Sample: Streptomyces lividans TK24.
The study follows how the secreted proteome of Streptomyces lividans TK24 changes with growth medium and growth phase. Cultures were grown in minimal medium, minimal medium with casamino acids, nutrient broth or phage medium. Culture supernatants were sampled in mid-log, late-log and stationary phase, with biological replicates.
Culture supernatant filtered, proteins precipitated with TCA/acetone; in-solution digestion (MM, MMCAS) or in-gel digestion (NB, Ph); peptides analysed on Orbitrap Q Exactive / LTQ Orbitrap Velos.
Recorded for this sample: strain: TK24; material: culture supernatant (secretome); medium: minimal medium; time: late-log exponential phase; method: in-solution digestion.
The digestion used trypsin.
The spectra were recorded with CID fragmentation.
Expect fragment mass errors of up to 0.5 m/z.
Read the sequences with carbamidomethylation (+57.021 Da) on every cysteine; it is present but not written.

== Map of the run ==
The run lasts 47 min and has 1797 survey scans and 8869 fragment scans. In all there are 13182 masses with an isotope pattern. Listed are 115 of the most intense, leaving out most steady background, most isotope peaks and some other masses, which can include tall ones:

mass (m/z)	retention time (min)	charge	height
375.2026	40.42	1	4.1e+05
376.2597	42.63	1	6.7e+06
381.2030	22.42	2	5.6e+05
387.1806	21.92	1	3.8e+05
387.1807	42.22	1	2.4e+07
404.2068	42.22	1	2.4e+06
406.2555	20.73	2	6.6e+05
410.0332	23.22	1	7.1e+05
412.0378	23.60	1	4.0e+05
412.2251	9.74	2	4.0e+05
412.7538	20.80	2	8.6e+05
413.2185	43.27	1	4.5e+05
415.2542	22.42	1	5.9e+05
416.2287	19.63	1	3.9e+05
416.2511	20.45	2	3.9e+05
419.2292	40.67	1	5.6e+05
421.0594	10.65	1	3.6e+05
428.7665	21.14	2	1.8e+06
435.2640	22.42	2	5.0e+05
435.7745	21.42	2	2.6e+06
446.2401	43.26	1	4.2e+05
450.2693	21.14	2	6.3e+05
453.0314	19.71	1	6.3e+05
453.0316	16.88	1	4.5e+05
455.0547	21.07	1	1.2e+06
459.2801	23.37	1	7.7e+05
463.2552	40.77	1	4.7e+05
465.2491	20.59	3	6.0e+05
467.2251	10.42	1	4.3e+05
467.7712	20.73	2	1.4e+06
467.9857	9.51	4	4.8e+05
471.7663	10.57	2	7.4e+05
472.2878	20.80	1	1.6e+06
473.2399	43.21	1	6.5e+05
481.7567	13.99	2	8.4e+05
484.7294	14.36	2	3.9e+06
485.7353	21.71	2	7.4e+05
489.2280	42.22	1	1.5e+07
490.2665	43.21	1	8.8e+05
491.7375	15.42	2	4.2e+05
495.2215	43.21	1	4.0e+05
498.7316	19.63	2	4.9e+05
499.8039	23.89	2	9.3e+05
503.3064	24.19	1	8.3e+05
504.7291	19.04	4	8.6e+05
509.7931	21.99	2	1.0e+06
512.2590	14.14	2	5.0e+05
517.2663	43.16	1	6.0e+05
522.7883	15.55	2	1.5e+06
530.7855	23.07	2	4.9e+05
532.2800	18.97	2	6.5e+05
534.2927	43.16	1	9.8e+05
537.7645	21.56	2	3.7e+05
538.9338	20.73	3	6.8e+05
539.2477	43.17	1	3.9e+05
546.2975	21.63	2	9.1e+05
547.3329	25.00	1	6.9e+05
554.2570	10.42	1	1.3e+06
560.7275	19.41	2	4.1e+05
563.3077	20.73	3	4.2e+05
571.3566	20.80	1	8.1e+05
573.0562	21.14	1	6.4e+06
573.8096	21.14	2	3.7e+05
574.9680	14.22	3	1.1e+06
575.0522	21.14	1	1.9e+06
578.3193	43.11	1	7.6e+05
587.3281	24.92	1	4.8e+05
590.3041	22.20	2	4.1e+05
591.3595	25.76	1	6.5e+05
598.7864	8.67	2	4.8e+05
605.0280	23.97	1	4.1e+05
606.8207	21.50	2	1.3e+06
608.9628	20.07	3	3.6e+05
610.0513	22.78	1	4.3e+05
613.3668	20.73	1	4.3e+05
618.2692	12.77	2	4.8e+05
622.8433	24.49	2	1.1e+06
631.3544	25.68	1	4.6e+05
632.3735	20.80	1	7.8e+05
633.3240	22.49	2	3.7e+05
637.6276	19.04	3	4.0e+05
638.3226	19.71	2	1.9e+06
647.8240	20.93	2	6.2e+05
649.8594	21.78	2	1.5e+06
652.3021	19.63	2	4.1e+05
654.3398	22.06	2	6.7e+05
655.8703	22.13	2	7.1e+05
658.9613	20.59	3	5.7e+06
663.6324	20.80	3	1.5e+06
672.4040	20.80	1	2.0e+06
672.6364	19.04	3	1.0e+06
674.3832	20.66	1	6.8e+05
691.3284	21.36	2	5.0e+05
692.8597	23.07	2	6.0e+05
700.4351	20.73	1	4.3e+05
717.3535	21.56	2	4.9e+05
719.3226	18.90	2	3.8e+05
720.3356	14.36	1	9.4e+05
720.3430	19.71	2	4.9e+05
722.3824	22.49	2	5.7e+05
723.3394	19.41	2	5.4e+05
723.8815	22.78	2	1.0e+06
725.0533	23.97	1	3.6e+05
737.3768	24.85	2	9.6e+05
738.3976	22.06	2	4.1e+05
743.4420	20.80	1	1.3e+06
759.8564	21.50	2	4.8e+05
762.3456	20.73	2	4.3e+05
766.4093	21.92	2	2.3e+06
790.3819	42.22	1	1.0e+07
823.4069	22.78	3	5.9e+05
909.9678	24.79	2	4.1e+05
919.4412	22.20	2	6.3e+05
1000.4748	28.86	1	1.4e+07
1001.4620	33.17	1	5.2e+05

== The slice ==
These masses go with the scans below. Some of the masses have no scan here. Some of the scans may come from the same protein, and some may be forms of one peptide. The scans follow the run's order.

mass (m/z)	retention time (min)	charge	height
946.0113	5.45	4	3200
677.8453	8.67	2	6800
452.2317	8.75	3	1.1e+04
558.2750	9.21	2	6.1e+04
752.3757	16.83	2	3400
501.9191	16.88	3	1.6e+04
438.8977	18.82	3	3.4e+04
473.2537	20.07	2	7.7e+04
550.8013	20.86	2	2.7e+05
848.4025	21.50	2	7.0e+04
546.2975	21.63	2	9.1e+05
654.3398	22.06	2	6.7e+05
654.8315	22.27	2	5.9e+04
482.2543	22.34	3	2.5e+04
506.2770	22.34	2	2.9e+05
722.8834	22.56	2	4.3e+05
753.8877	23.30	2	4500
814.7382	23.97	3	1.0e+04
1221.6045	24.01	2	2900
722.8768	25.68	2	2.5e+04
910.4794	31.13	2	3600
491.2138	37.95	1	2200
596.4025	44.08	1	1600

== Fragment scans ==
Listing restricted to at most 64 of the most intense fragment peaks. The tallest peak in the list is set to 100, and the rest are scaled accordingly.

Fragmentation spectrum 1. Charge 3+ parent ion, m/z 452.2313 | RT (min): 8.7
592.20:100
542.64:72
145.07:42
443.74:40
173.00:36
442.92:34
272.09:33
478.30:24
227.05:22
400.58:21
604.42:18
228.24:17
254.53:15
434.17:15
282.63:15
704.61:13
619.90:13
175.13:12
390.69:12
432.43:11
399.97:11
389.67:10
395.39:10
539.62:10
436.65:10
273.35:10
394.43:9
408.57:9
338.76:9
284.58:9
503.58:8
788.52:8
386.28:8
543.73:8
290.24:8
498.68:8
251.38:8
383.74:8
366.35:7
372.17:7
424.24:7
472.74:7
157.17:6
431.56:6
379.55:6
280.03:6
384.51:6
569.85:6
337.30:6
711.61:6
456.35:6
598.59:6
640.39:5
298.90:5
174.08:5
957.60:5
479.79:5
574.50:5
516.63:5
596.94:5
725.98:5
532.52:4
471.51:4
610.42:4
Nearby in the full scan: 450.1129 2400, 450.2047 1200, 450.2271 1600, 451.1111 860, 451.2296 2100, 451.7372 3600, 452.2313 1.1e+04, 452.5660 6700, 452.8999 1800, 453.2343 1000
Sequence: TAVQASSAAHNAAR (confidence 0.95)
From: Secreted protein (SLIV_07145, A0ABM5QX61)
Fragment annotation: a2 = 145.07; b2 = 173.00; y1 = 175.13; b3 = 272.09; y5++ = 284.58; b9++ = 394.43; b4 = 399.97; y9++ = 442.92; y10++ = 478.30; y11++ = 542.64; y12++ = 592.20

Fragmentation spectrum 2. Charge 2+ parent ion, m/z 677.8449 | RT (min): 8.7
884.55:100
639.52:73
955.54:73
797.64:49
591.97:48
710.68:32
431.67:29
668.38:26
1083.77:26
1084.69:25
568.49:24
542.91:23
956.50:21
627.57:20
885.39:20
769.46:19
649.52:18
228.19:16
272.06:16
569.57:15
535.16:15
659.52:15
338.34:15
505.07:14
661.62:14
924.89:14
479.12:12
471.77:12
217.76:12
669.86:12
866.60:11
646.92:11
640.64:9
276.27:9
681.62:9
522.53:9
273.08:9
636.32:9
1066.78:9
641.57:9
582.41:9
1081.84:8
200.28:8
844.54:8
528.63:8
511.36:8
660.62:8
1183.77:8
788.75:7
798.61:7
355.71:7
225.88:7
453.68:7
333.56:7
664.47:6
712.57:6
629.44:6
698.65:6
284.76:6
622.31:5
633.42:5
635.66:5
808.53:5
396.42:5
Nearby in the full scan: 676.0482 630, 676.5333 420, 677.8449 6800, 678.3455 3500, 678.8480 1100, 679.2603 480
Sequence: TAVQASSAAHNAAR (confidence 0.99)
From: Secreted protein (SLIV_07145, A0ABM5QX61)
Fragment annotation: y2-H2O = 228.19; y5 = 568.49; y12++ = 591.97; b7-H2O or y13++ = 627.57; y6 = 639.52; y6 M+1 = 640.64; b8-H2O = 698.65; y7 = 710.68; b9-H2O = 769.46; y8 = 797.64; y8 M+1 = 798.61; y9-H2O = 866.60; y9 = 884.55; y9 M+1 = 885.39; y10 = 955.54; y10 M+1 = 956.50; y11 = 1083.77

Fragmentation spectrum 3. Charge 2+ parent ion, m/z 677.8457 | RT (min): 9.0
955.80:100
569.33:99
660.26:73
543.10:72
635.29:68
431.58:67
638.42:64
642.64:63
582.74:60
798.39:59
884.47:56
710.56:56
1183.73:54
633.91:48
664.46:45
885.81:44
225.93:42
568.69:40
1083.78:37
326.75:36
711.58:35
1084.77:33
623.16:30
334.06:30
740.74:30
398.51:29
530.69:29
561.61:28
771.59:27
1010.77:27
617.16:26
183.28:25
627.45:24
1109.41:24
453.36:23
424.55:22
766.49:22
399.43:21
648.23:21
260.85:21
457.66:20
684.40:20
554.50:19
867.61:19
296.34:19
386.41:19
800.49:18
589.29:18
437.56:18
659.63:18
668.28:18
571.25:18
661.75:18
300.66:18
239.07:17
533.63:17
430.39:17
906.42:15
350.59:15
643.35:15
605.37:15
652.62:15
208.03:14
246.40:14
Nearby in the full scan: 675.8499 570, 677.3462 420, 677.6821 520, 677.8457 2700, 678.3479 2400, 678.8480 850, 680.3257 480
Same precursor as scan 2 and at about the same time. The peaks in common include scan 2's y5, y7, y9, y10 and y11.
Sequence: TAVQASSAAHNAAR (confidence 0.99)
From: Secreted protein (SLIV_07145, A0ABM5QX61)
Fragment annotation: y2 = 246.40; y4 = 431.58; b5-H2O = 453.36; a6 = 530.69; y5 = 568.69; b7-H2O or y13++ = 627.45; y7 = 710.56; y9-NH3 = 867.61; y9 = 884.47; y10 = 955.80; y11 = 1083.78

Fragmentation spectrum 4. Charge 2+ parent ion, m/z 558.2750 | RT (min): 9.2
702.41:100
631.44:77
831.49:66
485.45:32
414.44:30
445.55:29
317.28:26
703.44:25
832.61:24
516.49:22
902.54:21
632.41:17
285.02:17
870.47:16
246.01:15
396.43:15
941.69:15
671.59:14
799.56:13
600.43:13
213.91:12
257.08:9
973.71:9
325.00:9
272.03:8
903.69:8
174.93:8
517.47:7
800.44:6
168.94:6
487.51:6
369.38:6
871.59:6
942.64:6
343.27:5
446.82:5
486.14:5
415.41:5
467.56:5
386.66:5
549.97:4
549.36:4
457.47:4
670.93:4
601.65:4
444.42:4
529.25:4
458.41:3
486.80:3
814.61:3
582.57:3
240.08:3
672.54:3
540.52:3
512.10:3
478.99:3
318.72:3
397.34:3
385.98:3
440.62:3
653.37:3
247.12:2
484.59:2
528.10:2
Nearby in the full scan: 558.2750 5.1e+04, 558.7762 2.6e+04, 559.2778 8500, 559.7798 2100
Sequence: AAAAEADAQAAR (confidence 0.99)
From: Secreted protein (SLIV_07145, A0ABM5QX61)
Fragment annotation: y2 = 246.01; y3 = 317.28; b5-H2O = 396.43; b5-H2O M+1 = 397.34; b5 = 414.44; b5 M+1 = 415.41; y4 = 445.55; b6 = 485.45; y5 = 516.49; y5 M+1 = 517.47; b7 = 600.43; y6 = 631.44; y6 M+1 = 632.41; b8-H2O = 653.37; b8 = 671.59; b8 M+1 = 672.54; y7 = 702.41; y7 M+1 = 703.44; b9 = 799.56; b9 M+1 = 800.44; y8 = 831.49; y8 M+1 = 832.61; b10 = 870.47; b10 M+1 = 871.59; y9 = 902.54; y9 M+1 = 903.69; b11 = 941.69; b11 M+1 = 942.64; y10 = 973.71

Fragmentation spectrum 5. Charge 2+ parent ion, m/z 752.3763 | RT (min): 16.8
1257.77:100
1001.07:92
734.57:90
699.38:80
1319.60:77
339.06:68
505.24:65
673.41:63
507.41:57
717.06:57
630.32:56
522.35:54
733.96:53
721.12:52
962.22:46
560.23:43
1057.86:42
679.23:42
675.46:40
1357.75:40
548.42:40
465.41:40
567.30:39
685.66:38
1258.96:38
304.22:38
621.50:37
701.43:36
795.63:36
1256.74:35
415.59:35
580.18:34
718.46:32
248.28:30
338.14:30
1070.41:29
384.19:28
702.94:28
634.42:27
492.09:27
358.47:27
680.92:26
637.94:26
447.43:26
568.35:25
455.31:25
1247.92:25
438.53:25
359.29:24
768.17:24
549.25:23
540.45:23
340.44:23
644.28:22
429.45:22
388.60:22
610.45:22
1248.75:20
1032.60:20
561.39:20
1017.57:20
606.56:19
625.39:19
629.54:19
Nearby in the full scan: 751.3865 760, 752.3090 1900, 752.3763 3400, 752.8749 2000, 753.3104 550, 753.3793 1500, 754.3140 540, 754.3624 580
Sequence: NAATEADRLDAQTK (confidence 0.98)
From: Secreted protein (SLIV_07145, A0ABM5QX61)
Fragment annotation: y2 = 248.28; b4-H2O = 340.44; b4 = 358.47; y4-H2O = 429.45; y4 = 447.43; b6-H2O = 540.45; b7 = 673.41; y6 = 675.46; y9 = 1017.57; y11 = 1247.92; y11 M+1 = 1248.75; b12 = 1256.74; b13 = 1357.75

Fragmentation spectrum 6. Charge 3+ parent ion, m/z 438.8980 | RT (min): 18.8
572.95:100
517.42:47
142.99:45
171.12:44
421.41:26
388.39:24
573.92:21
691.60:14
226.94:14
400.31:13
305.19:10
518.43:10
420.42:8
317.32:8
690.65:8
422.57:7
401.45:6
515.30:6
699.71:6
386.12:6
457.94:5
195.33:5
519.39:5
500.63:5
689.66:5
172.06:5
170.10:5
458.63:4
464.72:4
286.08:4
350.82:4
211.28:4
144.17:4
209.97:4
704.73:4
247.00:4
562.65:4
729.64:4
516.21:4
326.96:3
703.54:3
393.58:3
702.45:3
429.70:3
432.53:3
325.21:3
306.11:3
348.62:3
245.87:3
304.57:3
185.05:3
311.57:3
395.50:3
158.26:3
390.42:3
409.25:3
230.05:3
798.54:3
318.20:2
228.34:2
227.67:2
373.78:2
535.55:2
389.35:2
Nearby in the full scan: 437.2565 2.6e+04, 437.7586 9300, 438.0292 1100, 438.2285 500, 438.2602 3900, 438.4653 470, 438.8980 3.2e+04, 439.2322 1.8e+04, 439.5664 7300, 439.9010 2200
Sequence: AVDDARAVEAAAR (confidence 0.99)
From: Secreted protein (SLIV_07145, A0ABM5QX61)
Fragment annotation: b2 = 171.12; y3 = 317.32; y4 = 388.39; y4 M+1 = 389.35; y5 = 517.42; y5 M+1 = 518.43; y11++ = 572.95; b8 = 798.54

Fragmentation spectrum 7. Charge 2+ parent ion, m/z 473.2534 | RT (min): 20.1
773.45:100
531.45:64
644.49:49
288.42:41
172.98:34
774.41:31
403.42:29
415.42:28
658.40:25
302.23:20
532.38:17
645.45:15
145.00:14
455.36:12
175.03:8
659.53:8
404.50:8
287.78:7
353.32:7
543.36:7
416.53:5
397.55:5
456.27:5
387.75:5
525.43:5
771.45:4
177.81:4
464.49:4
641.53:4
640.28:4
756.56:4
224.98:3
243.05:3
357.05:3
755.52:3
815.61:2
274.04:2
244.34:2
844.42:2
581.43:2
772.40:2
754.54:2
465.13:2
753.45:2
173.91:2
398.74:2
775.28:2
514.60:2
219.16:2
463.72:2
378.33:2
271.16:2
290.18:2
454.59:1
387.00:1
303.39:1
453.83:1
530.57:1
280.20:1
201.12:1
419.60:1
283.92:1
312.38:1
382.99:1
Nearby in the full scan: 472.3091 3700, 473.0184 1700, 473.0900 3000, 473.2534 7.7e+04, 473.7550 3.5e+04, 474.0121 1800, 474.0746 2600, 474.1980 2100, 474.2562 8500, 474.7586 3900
Sequence: TAELQDLR (confidence 0.99)
From: Secreted protein (SLIV_07145, A0ABM5QX61)
Fragment annotation: a2 = 145.00; b2 = 172.98; y1 = 175.03; y2 = 288.42; b3 = 302.23; y3 = 403.42; y3 M+1 = 404.50; b4 = 415.42; b4 M+1 = 416.53; p-H2O++ = 464.49; b5-H2O = 525.43; y4 = 531.45; y4 M+1 = 532.38; b5 = 543.36; b6-H2O = 640.28; y5 = 644.49; y5 M+1 = 645.45; b6 = 658.40; b6 M+1 = 659.53; b7-H2O = 753.45; b7-NH3 = 754.54; y6-H2O = 755.52; y6-NH3 = 756.56; b7 = 771.45; b7 M+1 = 772.40; y6 = 773.45; y6 M+1 = 774.41; y7 = 844.42

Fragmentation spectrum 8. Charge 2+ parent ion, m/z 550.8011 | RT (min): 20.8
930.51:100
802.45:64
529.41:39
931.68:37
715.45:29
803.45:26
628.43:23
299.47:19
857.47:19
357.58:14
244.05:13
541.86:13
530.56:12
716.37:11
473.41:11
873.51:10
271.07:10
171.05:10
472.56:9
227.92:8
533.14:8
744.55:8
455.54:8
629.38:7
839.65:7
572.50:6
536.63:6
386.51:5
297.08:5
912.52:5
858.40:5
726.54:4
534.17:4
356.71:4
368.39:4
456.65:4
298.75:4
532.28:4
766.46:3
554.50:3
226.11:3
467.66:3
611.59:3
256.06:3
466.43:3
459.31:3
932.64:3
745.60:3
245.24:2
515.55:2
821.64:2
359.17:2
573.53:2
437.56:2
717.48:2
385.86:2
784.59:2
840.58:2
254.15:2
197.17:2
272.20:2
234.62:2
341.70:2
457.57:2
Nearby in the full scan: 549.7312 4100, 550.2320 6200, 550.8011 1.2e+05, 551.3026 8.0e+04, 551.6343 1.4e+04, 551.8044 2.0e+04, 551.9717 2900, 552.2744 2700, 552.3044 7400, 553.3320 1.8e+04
Sequence: AVGASSVGDLPK (confidence 0.99)
From: Secreted protein (SLIV_07145, A0ABM5QX61)
Fragment annotation: b2 = 171.05; y2-H2O = 226.11; y2 = 244.05; a4 = 271.07; b4 = 299.47; b5-H2O = 368.39; y4 = 472.56; b6 = 473.41; y5 = 529.41; y5 M+1 = 530.56; p-H2O++ = 541.86; b7 = 572.50; b7 M+1 = 573.53; y6 = 628.43; y7 = 715.45; y7 M+1 = 716.37; b9-H2O = 726.54; b9 = 744.55; b9 M+1 = 745.60; y8-H2O = 784.59; y8 = 802.45; y8 M+1 = 803.45; b10 = 857.47; b10 M+1 = 858.40; y9 = 873.51; y10-H2O = 912.52; y10 = 930.51; y10 M+1 = 931.68

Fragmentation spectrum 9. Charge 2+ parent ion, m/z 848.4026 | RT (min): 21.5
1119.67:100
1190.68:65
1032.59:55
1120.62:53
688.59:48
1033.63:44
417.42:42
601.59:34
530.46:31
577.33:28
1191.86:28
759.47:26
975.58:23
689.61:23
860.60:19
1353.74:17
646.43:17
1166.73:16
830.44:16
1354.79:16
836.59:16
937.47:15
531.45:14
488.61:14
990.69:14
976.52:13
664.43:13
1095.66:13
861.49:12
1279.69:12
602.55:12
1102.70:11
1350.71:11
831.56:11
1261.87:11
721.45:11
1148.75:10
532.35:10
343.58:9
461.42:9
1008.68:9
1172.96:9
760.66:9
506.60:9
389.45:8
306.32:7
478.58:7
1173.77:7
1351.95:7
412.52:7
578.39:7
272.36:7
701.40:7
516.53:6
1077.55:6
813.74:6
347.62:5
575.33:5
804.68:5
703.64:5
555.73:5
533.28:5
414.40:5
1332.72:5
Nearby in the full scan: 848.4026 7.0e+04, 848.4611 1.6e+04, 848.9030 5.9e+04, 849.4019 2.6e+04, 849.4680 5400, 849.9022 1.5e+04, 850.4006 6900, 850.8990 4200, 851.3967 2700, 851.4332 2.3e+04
Sequence: AEAAYASGDTASALANGR (confidence 0.99)
From: Secreted protein (SLIV_07145, A0ABM5QX61)
Fragment annotation: b3 = 272.36; y4 = 417.42; y10++ = 488.61; y5 = 530.46; y5 M+1 = 531.45; b6 = 577.33; b6 M+1 = 578.39; y6 = 601.59; y6 M+1 = 602.55; b7-H2O = 646.43; b7 = 664.43; y7 = 688.59; y7 M+1 = 689.61; b8 = 721.45; y8 = 759.47; y8 M+1 = 760.66; b9 = 836.59; y9 = 860.60; y9 M+1 = 861.49; b10 = 937.47; y10 = 975.58; y10 M+1 = 976.52; b11 = 1008.68; y11 = 1032.59; y11 M+1 = 1033.63; b12-H2O = 1077.55; b12 = 1095.66; y12-NH3 = 1102.70; y12 = 1119.67; y12 M+1 = 1120.62; b13 = 1166.73; y13 = 1190.68; y13 M+1 = 1191.86; b14 = 1279.69; b15-H2O = 1332.72; b15 = 1350.71; y14 = 1353.74; y14 M+1 = 1354.79

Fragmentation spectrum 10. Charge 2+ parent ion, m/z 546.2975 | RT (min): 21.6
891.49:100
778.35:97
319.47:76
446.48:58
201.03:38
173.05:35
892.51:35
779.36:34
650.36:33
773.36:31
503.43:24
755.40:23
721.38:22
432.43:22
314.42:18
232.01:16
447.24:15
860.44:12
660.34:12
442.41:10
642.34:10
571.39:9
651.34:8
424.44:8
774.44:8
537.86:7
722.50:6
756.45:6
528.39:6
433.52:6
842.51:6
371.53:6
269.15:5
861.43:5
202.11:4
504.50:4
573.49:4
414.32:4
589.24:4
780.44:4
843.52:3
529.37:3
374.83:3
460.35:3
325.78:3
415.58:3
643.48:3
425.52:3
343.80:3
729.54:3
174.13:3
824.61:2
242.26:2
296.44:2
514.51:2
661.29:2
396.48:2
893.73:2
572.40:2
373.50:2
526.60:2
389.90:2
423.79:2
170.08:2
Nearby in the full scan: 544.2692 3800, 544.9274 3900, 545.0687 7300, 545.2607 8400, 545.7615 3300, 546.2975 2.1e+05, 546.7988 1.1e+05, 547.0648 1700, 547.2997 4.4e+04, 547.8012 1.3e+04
Sequence: TVLGAM(ox)ALSGR (confidence 0.99)
From: Secreted protein (SLIV_07145, A0ABM5QX61)
Fragment annotation: a2 = 173.05; b2 = 201.03; y2 = 232.01; b3 = 314.42; y3 = 319.47; y6++ = 325.78; b5-H2O = 424.44; b5-H2O M+1 = 425.52; y4 = 432.43; y4 M+1 = 433.52; b5 = 442.41; y9++ = 446.48; y5 = 503.43; y5 M+1 = 504.50; b6-H2O = 571.39; b6-H2O M+1 = 572.40; b6 = 589.24; b7-H2O = 642.34; b7-H2O M+1 = 643.48; y6 = 650.36; y6 M+1 = 651.34; b7 = 660.34; b7 M+1 = 661.29; y7 = 721.38; y7 M+1 = 722.50; b8-H2O = 755.40; b8-H2O M+1 = 756.45; b8 = 773.36; b8 M+1 = 774.44; y8 = 778.35; y8 M+1 = 779.36; b9-H2O = 842.51; b9-H2O M+1 = 843.52; b9 = 860.44; b9 M+1 = 861.43; y9 = 891.49; y9 M+1 = 892.51

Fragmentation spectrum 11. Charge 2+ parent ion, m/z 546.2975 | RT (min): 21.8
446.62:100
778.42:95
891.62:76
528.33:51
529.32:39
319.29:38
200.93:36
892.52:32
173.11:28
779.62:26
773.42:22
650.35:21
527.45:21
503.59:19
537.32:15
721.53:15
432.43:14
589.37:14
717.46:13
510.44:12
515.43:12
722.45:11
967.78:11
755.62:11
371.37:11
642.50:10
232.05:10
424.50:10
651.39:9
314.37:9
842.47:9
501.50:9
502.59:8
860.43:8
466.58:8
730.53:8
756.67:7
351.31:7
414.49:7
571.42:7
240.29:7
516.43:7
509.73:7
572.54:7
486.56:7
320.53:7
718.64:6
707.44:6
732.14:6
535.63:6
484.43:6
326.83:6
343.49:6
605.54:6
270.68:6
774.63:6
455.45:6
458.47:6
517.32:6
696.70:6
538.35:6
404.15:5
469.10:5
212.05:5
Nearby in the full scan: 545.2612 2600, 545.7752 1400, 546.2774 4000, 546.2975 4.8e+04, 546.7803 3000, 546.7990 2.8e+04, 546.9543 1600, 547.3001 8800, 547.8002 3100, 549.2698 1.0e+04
The same precursor as scan 10 and at about the same time. Shared peaks include scan 10's y3, y4, y5, y6, y7, y8, y9 and y9++.
Sequence: TVLGAM(ox)ALSGR (confidence 0.99)
From: Secreted protein (SLIV_07145, A0ABM5QX61)
Fragment annotation: a2 = 173.11; y2 = 232.05; b3 = 314.37; y3 = 319.29; a4 = 343.49; b4 = 371.37; b5-H2O = 424.50; y4 = 432.43; y9++ = 446.62; y5 = 503.59; p-H2O++ = 537.32; b6-H2O = 571.42; b6 = 589.37; b7-H2O = 642.50; y6 = 650.35; y6 M+1 = 651.39; y7 = 721.53; b8-H2O = 755.62; b8 = 773.42; y8 = 778.42; b9-H2O = 842.47; b9 = 860.43; y9 = 891.62; y9 M+1 = 892.52

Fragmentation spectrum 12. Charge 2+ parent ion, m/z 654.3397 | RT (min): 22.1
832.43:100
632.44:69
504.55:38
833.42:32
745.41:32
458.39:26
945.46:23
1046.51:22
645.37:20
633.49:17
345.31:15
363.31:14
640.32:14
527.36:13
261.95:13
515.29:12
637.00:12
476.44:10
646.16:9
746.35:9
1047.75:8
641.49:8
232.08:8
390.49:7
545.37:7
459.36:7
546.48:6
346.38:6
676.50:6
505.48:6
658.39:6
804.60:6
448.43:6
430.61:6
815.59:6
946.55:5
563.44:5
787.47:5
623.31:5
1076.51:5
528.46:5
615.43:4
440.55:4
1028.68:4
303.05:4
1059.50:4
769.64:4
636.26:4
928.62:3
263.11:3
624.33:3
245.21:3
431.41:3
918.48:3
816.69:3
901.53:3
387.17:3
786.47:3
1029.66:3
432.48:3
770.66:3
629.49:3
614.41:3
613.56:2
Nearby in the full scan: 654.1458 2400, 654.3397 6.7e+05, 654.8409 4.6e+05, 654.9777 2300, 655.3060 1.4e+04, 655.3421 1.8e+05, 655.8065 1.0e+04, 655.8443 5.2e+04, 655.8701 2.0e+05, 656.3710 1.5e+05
Sequence: FNTLSIQNSAGR (confidence 0.99)
From: Secreted protein (SLIV_07145, A0ABM5QX61)
Fragment annotation: y2 = 232.08; b2-NH3 = 245.21; b2 = 261.95; y3 = 303.05; b3-H2O = 345.31; b3 = 363.31; b4-H2O = 458.39; b4 = 476.44; y5 = 504.55; y5 M+1 = 505.48; b5-H2O = 545.37; b5 = 563.44; y6-H2O = 614.41; y6 = 632.44; y6 M+1 = 633.49; p-H2O++ = 645.37; b6-H2O = 658.39; b6 = 676.50; y7 = 745.41; y7 M+1 = 746.35; b7-H2O = 786.47; b7-NH3 = 787.47; b7 = 804.60; y8 = 832.43; y8 M+1 = 833.42; b8-NH3 = 901.53; b8 = 918.48; y9 = 945.46; y9 M+1 = 946.55; y10-H2O = 1028.68; y10 = 1046.51; b10-NH3 = 1059.50; b10 = 1076.51

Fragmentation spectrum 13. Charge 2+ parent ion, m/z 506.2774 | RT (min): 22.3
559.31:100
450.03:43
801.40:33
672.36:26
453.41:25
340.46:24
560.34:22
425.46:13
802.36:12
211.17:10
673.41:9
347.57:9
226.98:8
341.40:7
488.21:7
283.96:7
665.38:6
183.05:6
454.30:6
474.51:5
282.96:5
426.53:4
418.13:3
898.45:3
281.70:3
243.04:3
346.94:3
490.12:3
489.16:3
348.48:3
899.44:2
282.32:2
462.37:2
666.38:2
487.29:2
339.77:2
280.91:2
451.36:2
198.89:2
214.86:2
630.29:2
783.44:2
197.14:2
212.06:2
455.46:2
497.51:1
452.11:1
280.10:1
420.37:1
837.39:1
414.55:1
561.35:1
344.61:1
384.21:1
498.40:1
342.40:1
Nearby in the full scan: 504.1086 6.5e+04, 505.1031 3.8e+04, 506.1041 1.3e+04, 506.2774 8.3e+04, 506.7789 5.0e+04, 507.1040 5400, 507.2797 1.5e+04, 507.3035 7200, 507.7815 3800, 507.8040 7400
Sequence: LPELPDTAR (confidence 0.99)
From: Secreted protein (SLIV_07145, A0ABM5QX61)
Fragment annotation: b2 = 211.17; y8++ = 450.03; b4 = 453.41; b4 M+1 = 454.30; y4 = 462.37; y5 = 559.31; y5 M+1 = 560.34; b6 = 665.38; b6 M+1 = 666.38; y6 = 672.36; y6 M+1 = 673.41; y7 = 801.40; y7 M+1 = 802.36; y8 = 898.45

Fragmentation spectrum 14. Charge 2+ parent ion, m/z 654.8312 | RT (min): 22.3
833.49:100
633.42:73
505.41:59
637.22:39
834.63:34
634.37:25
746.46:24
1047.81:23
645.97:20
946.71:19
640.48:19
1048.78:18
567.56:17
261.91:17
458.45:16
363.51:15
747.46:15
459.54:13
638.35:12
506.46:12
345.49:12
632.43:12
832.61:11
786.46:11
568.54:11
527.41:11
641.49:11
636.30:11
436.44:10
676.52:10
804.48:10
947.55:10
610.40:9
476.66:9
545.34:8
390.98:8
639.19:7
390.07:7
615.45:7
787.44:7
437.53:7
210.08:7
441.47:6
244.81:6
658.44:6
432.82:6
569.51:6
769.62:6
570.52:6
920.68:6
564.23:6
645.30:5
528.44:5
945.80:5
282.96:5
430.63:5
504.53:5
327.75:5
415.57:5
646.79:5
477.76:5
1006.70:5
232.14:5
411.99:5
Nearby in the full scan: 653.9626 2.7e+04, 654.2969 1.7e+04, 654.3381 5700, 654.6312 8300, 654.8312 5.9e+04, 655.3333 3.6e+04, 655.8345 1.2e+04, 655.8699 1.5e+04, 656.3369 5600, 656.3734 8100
Against scan 12, the neutral mass is about 0.98 Da heavier. Recurring here: that scan's b3, b6, b7 and y2.
Sequence: FNTLSIQN(deam)SAGR (confidence 0.95)
From: Secreted protein (SLIV_07145, A0ABM5QX61)
Fragment annotation: y2 = 232.14; b3 = 363.51; b4-H2O = 458.45; y5 = 505.41; y5 M+1 = 506.46; b5-H2O = 545.34; y6-H2O = 615.45; y6 = 633.42; y6 M+1 = 634.37; p-H2O++ = 645.97; b6-H2O = 658.44; b6 = 676.52; y7 = 746.46; y7 M+1 = 747.46; b7-H2O = 786.46; b7 = 804.48; y8 = 833.49; y8 M+1 = 834.63; y9 = 946.71; y9 M+1 = 947.55; b9 = 1006.70; y10 = 1047.81; y10 M+1 = 1048.78

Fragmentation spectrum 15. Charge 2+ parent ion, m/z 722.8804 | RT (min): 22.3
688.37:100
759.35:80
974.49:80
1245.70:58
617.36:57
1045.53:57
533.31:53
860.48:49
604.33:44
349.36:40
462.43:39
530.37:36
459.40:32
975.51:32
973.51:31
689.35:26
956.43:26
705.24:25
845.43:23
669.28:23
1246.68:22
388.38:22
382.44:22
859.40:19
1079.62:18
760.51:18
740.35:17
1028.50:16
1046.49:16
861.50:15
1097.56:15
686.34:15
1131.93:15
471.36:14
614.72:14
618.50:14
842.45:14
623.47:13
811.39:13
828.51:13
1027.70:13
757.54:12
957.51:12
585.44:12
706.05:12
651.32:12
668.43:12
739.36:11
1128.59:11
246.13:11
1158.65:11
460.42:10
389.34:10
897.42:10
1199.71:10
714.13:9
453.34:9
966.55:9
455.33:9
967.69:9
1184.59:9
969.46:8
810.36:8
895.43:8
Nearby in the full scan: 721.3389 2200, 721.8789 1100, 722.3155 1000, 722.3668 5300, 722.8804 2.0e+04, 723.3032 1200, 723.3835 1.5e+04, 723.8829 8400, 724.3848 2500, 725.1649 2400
Sequence: AQSLANTAASAAAAAR (confidence 0.99)
From: Secreted protein (SLIV_07145, A0ABM5QX61)
Fragment annotation: y2 = 246.13; y4 = 388.38; b5-H2O = 453.34; y5 = 459.40; y5 M+1 = 460.42; b5 = 471.36; y6 = 530.37; b6 = 585.44; y7 = 617.36; y7 M+1 = 618.50; y14++ = 623.47; b7-H2O = 668.43; b7-NH3 = 669.28; b7 = 686.34; y8 = 688.37; y8 M+1 = 689.35; p-H2O++ = 714.13; b8-H2O = 739.36; b8-NH3 = 740.35; b8 = 757.54; y9 = 759.35; y9 M+1 = 760.51; b9-H2O = 810.36; b9-NH3 = 811.39; b9 = 828.51; y10-H2O = 842.45; y10 = 860.48; y10 M+1 = 861.50; b10-H2O = 897.42; b11-NH3 = 969.46; y11 = 974.49; y11 M+1 = 975.51; y12-NH3 = 1028.50; y12 = 1045.53; y12 M+1 = 1046.49; b13 = 1128.59; y13 = 1158.65; b14 = 1199.71; y14 = 1245.70; y14 M+1 = 1246.68

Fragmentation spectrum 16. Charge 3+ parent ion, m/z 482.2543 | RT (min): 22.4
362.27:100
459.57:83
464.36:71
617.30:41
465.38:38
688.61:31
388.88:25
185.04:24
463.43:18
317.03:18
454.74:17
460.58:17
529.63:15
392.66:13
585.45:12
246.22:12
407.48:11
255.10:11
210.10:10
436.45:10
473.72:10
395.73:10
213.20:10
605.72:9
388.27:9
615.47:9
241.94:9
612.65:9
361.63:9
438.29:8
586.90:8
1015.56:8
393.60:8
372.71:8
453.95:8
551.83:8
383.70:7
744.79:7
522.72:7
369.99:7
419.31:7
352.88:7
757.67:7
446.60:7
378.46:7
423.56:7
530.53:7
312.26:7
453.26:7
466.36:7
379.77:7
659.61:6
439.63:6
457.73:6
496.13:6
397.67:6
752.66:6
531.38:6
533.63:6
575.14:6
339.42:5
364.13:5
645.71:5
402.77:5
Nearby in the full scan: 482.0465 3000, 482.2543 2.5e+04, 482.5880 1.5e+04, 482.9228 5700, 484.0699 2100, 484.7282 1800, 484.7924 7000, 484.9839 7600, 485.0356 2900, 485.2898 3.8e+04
Same neutral mass as scan 15, at another charge and at about the same time. Recurring here: scan 15's b6, b8, y2, y4, y5, y7 and y8.
Sequence: AQSLANTAASAAAAAR (confidence 0.99)
From: Secreted protein (SLIV_07145, A0ABM5QX61)
Fragment annotation: y2 = 246.22; y4 = 388.27; b5-H2O = 453.26; y5 = 459.57; y5 M+1 = 460.58; b12++ = 529.63; b6 = 585.45; y7 = 617.30; y8 = 688.61; b8 = 757.67

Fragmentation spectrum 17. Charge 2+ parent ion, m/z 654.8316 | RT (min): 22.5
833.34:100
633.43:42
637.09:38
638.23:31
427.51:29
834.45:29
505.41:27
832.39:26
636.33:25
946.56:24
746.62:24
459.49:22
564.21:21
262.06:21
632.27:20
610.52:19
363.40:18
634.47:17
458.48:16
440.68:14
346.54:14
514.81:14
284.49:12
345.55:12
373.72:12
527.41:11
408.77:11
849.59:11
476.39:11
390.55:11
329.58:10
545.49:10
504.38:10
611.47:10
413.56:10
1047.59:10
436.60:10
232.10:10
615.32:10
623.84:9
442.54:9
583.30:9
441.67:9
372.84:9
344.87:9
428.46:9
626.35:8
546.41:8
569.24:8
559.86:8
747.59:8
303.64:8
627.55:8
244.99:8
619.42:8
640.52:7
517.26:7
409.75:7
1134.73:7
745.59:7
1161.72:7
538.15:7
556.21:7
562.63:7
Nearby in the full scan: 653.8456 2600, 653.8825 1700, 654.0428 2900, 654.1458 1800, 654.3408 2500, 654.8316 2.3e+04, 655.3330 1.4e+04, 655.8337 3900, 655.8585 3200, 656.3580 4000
Same precursor as scan 14 and at about the same time. Shared peaks include scan 14's b3, y2, y5, y6, y7, y8, y9 and y10.
Sequence: FNTLSIQN(deam)SAGR (confidence 0.85); or FNTLSIQ(deam)NSAGR (confidence 0.10)
From: Secreted protein (SLIV_07145, A0ABM5QX61)
Fragment annotation (best match): y2 = 232.10; b2 = 262.06; b3 = 363.40; y4 = 390.55; b4-H2O = 458.48; b4 = 476.39; y5 = 505.41; b5-H2O = 545.49; y6 = 633.43; y6 M+1 = 634.47; y7 = 746.62; y7 M+1 = 747.59; y8 = 833.34; y8 M+1 = 834.45; y9 = 946.56; y10 = 1047.59; b11 = 1134.73; y11 = 1161.72

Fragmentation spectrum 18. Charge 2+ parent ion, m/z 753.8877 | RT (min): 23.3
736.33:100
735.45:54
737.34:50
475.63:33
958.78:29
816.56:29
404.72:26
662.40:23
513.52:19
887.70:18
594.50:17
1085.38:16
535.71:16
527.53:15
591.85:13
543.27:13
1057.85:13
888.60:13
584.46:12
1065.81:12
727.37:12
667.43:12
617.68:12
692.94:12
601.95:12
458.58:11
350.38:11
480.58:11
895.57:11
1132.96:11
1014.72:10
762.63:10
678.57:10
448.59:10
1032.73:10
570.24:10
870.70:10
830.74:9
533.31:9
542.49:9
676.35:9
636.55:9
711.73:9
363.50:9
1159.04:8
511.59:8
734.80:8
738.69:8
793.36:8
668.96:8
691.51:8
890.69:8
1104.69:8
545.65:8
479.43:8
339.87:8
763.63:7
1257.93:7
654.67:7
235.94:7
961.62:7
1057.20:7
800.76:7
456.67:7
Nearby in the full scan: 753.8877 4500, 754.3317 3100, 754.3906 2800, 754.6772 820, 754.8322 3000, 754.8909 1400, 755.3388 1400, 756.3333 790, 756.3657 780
Sequence: SAFAATAAAQAAATAGR (confidence 0.99)
From: Secreted protein (SLIV_07145, A0ABM5QX61)
Fragment annotation: y4 = 404.72; b5 = 448.59; y5-NH3 = 458.58; y5 = 475.63; y7 = 617.68; b8 = 691.51; b9 = 762.63; y9 = 816.56; y10-NH3 = 870.70; y10 = 887.70; y10 M+1 = 888.60; b10 = 890.69; y11 = 958.78; b11 = 961.62; b12-H2O = 1014.72; b12 = 1032.73; b15-H2O = 1257.93

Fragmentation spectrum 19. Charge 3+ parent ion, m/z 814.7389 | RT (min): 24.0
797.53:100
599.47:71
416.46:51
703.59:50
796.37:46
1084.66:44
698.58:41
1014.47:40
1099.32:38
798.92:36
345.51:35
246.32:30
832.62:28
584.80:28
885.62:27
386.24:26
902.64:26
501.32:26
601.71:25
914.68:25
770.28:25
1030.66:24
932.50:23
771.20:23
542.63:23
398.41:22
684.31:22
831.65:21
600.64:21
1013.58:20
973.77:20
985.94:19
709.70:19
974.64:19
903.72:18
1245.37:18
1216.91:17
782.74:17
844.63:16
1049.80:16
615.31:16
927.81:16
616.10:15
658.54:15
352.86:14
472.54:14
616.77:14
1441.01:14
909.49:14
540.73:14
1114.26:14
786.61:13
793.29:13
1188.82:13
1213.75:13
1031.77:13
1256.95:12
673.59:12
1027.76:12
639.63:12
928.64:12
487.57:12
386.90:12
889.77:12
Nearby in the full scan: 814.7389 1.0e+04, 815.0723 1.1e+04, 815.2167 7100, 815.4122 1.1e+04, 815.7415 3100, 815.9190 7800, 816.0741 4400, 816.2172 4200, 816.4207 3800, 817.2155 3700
Sequence: DSAAAAQQAAVAAQASGAAQSEAAVAR (confidence 0.99)
From: Secreted protein (SLIV_07145, A0ABM5QX61)
Fragment annotation: y2 = 246.32; y3 = 345.51; b5-H2O or y4-H2O = 398.41; y4 = 416.46; y5 or y10++ = 487.57; y6-NH3 = 599.47; y6-NH3 M+1 = 600.64; b7 = 615.31; y7 = 703.59; a9 = 786.61; b19-H2O++ or b9-NH3 = 797.53; y8 = 831.65; b10 = 885.62; y9 = 902.64; y9 M+1 = 903.72; y10 = 973.77; y22++ or b23++ = 1014.47; y11 = 1030.66; y11 M+1 = 1031.77; b24++ or y23++ = 1049.80; b25++ = 1099.32; y13 = 1188.82

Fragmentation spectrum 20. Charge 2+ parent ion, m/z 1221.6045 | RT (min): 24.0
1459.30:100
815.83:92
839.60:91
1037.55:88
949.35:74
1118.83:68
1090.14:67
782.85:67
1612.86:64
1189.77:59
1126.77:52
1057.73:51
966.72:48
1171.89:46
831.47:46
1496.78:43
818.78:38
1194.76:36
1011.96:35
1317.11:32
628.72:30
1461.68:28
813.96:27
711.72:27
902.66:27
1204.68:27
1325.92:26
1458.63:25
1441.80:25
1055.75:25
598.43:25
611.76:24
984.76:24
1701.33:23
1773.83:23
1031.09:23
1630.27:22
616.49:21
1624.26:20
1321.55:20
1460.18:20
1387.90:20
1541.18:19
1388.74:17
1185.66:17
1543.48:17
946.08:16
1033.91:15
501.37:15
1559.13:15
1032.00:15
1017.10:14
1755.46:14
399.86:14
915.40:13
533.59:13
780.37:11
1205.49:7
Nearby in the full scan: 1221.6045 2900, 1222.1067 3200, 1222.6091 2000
Sequence: DSAAAAQQAAVAAQASGAAQSEAAVAR (confidence 0.90)
From: Secreted protein (SLIV_07145, A0ABM5QX61)
Fragment annotation: b7-NH3 = 598.43; y6 = 616.49; y8 = 831.47; y9 = 902.66; b11-H2O = 966.72; b11 = 984.76; b12-H2O = 1037.55; b12 = 1055.75; b13 = 1126.77; y14 = 1317.11; b15 = 1325.92; y15 = 1387.90; y15 M+1 = 1388.74; y16-NH3 or a17 = 1441.80

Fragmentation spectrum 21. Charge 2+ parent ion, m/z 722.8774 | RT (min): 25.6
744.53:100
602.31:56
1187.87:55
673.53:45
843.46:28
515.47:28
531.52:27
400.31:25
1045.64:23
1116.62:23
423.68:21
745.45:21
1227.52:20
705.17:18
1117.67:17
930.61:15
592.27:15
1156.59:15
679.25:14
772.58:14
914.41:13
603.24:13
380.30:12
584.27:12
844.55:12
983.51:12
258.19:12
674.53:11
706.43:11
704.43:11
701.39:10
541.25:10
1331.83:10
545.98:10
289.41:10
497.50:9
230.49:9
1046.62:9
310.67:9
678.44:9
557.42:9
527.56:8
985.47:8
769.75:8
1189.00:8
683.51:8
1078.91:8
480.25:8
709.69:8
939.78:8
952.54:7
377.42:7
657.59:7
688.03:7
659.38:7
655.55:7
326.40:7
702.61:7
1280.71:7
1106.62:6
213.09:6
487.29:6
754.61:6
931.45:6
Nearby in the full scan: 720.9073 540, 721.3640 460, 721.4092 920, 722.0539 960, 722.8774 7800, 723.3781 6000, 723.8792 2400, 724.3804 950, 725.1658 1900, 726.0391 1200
Sequence: AWAADSVAAAELAAK (confidence 0.99)
From: Secreted protein (SLIV_07145, A0ABM5QX61)
Fragment annotation: b2 = 258.19; y3 = 289.41; b4 = 400.31; a5 = 487.29; b5 = 515.47; y5 = 531.52; b6-H2O = 584.27; b6 or y6 = 602.31; y7-H2O = 655.55; y7 = 673.53; y7 M+1 = 674.53; b7-H2O = 683.51; b7 = 701.39; y8 = 744.53; y8 M+1 = 745.45; b8-H2O = 754.61; b8 = 772.58; b9 or y9 = 843.46; b10 = 914.41; y10 = 930.61; y10 M+1 = 931.45; y11 = 1045.64; y11 M+1 = 1046.62; y12 = 1116.62; y12 M+1 = 1117.67; b12 = 1156.59; y13 = 1187.87; y13 M+1 = 1189.00; b13 = 1227.52; b14-H2O = 1280.71

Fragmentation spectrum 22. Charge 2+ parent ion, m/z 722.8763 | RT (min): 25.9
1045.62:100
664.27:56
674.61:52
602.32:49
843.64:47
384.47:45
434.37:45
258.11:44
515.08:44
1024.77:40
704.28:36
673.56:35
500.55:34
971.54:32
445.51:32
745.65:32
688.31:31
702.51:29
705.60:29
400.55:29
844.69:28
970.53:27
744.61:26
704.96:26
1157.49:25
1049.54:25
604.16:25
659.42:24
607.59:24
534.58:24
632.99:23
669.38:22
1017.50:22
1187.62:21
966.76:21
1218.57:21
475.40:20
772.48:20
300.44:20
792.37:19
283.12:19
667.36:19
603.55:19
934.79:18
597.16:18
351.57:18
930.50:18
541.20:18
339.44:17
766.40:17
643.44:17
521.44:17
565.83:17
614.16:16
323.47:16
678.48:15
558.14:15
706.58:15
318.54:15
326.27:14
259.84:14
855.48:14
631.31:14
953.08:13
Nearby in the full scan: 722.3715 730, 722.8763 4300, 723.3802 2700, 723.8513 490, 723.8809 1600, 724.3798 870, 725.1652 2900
The same precursor as scan 21 and at about the same time. The peaks in common include scan 21's b2, b5, b8, y7, y8, y10, y11 and y13.
Sequence: AWAADSVAAAELAAK (confidence 0.99)
From: Secreted protein (SLIV_07145, A0ABM5QX61)
Fragment annotation: b2 = 258.11; y4-H2O = 384.47; b5 = 515.08; b6 or y6 = 602.32; y7 = 673.56; y8 = 744.61; b8 = 772.48; y9 = 843.64; y9 M+1 = 844.69; y10 = 930.50; y11 = 1045.62; y13 = 1187.62

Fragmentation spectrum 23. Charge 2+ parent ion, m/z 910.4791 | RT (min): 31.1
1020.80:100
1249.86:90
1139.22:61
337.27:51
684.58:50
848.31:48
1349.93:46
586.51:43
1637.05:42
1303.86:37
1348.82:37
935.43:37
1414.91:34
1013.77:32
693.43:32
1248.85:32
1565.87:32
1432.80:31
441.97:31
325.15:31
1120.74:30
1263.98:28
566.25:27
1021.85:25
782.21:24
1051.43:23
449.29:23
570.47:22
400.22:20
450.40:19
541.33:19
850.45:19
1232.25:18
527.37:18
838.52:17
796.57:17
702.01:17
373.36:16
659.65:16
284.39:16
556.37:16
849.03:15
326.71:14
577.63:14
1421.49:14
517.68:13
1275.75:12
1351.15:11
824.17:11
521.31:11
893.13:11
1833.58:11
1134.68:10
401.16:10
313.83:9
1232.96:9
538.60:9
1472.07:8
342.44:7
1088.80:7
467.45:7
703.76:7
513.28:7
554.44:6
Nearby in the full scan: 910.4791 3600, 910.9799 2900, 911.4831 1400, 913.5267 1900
Sequence: ALAGSATDIDGFLAEGLAK (confidence 0.90)
From: Secreted protein (SLIV_07145, A0ABM5QX61)
Fragment annotation: b5 = 400.22; y5 = 517.68; b7-H2O = 554.44; y6-H2O = 570.47; a8 = 659.65; y7-NH3 = 684.58; y10 = 1020.80; y10 M+1 = 1021.85; b13 = 1232.96; y12 = 1248.85; a14 = 1275.75; b14 = 1303.86; y13 = 1349.93; b15-H2O = 1414.91; b15 = 1432.80; b16-H2O = 1472.07

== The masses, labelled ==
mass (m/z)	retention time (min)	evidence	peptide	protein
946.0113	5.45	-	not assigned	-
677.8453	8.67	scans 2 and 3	TAVQASSAAHNAAR	Secreted protein (A0ABM5QX61)
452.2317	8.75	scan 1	TAVQASSAAHNAAR	Secreted protein (A0ABM5QX61)
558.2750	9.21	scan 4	AAAAEADAQAAR	Secreted protein (A0ABM5QX61)
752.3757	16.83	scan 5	NAATEADRLDAQTK	Secreted protein (A0ABM5QX61)
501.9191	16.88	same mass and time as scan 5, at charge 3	NAATEADRLDAQTK	Secreted protein (A0ABM5QX61)
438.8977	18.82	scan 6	AVDDARAVEAAAR	Secreted protein (A0ABM5QX61)
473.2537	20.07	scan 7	TAELQDLR	Secreted protein (A0ABM5QX61)
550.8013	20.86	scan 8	AVGASSVGDLPK	Secreted protein (A0ABM5QX61)
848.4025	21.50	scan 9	AEAAYASGDTASALANGR	Secreted protein (A0ABM5QX61)
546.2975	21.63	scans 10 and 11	TVLGAM(ox)ALSGR	Secreted protein (A0ABM5QX61)
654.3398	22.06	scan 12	FNTLSIQNSAGR	Secreted protein (A0ABM5QX61)
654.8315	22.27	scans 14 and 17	FNTLSIQN(deam)SAGR	Secreted protein (A0ABM5QX61)
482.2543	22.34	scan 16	AQSLANTAASAAAAAR	Secreted protein (A0ABM5QX61)
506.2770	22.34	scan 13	LPELPDTAR	Secreted protein (A0ABM5QX61)
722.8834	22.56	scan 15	AQSLANTAASAAAAAR	Secreted protein (A0ABM5QX61)
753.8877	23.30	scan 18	SAFAATAAAQAAATAGR	Secreted protein (A0ABM5QX61)
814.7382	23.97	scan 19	DSAAAAQQAAVAAQASGAAQSEAAVAR	Secreted protein (A0ABM5QX61)
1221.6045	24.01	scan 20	DSAAAAQQAAVAAQASGAAQSEAAVAR	Secreted protein (A0ABM5QX61)
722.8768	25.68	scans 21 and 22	AWAADSVAAAELAAK	Secreted protein (A0ABM5QX61)
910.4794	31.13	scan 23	ALAGSATDIDGFLAEGLAK	Secreted protein (A0ABM5QX61)
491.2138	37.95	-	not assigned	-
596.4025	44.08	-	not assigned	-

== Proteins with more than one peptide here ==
- Scans 1, 2, 3, 4, 5, 6, 7, 8, 9, 10, 11, 12, 13, 14, 15, 16, 17, 18, 19, 20, 21, 22 and 23: 15 peptides of Secreted protein (SLIV_07145, A0ABM5QX61). These scans cover residues 35-55, 76-94, 103-113, 140-159, 321-334, 336-352, 418-456, 464-479, 515-542, 576-589 and 595-612 of its 1156 residues.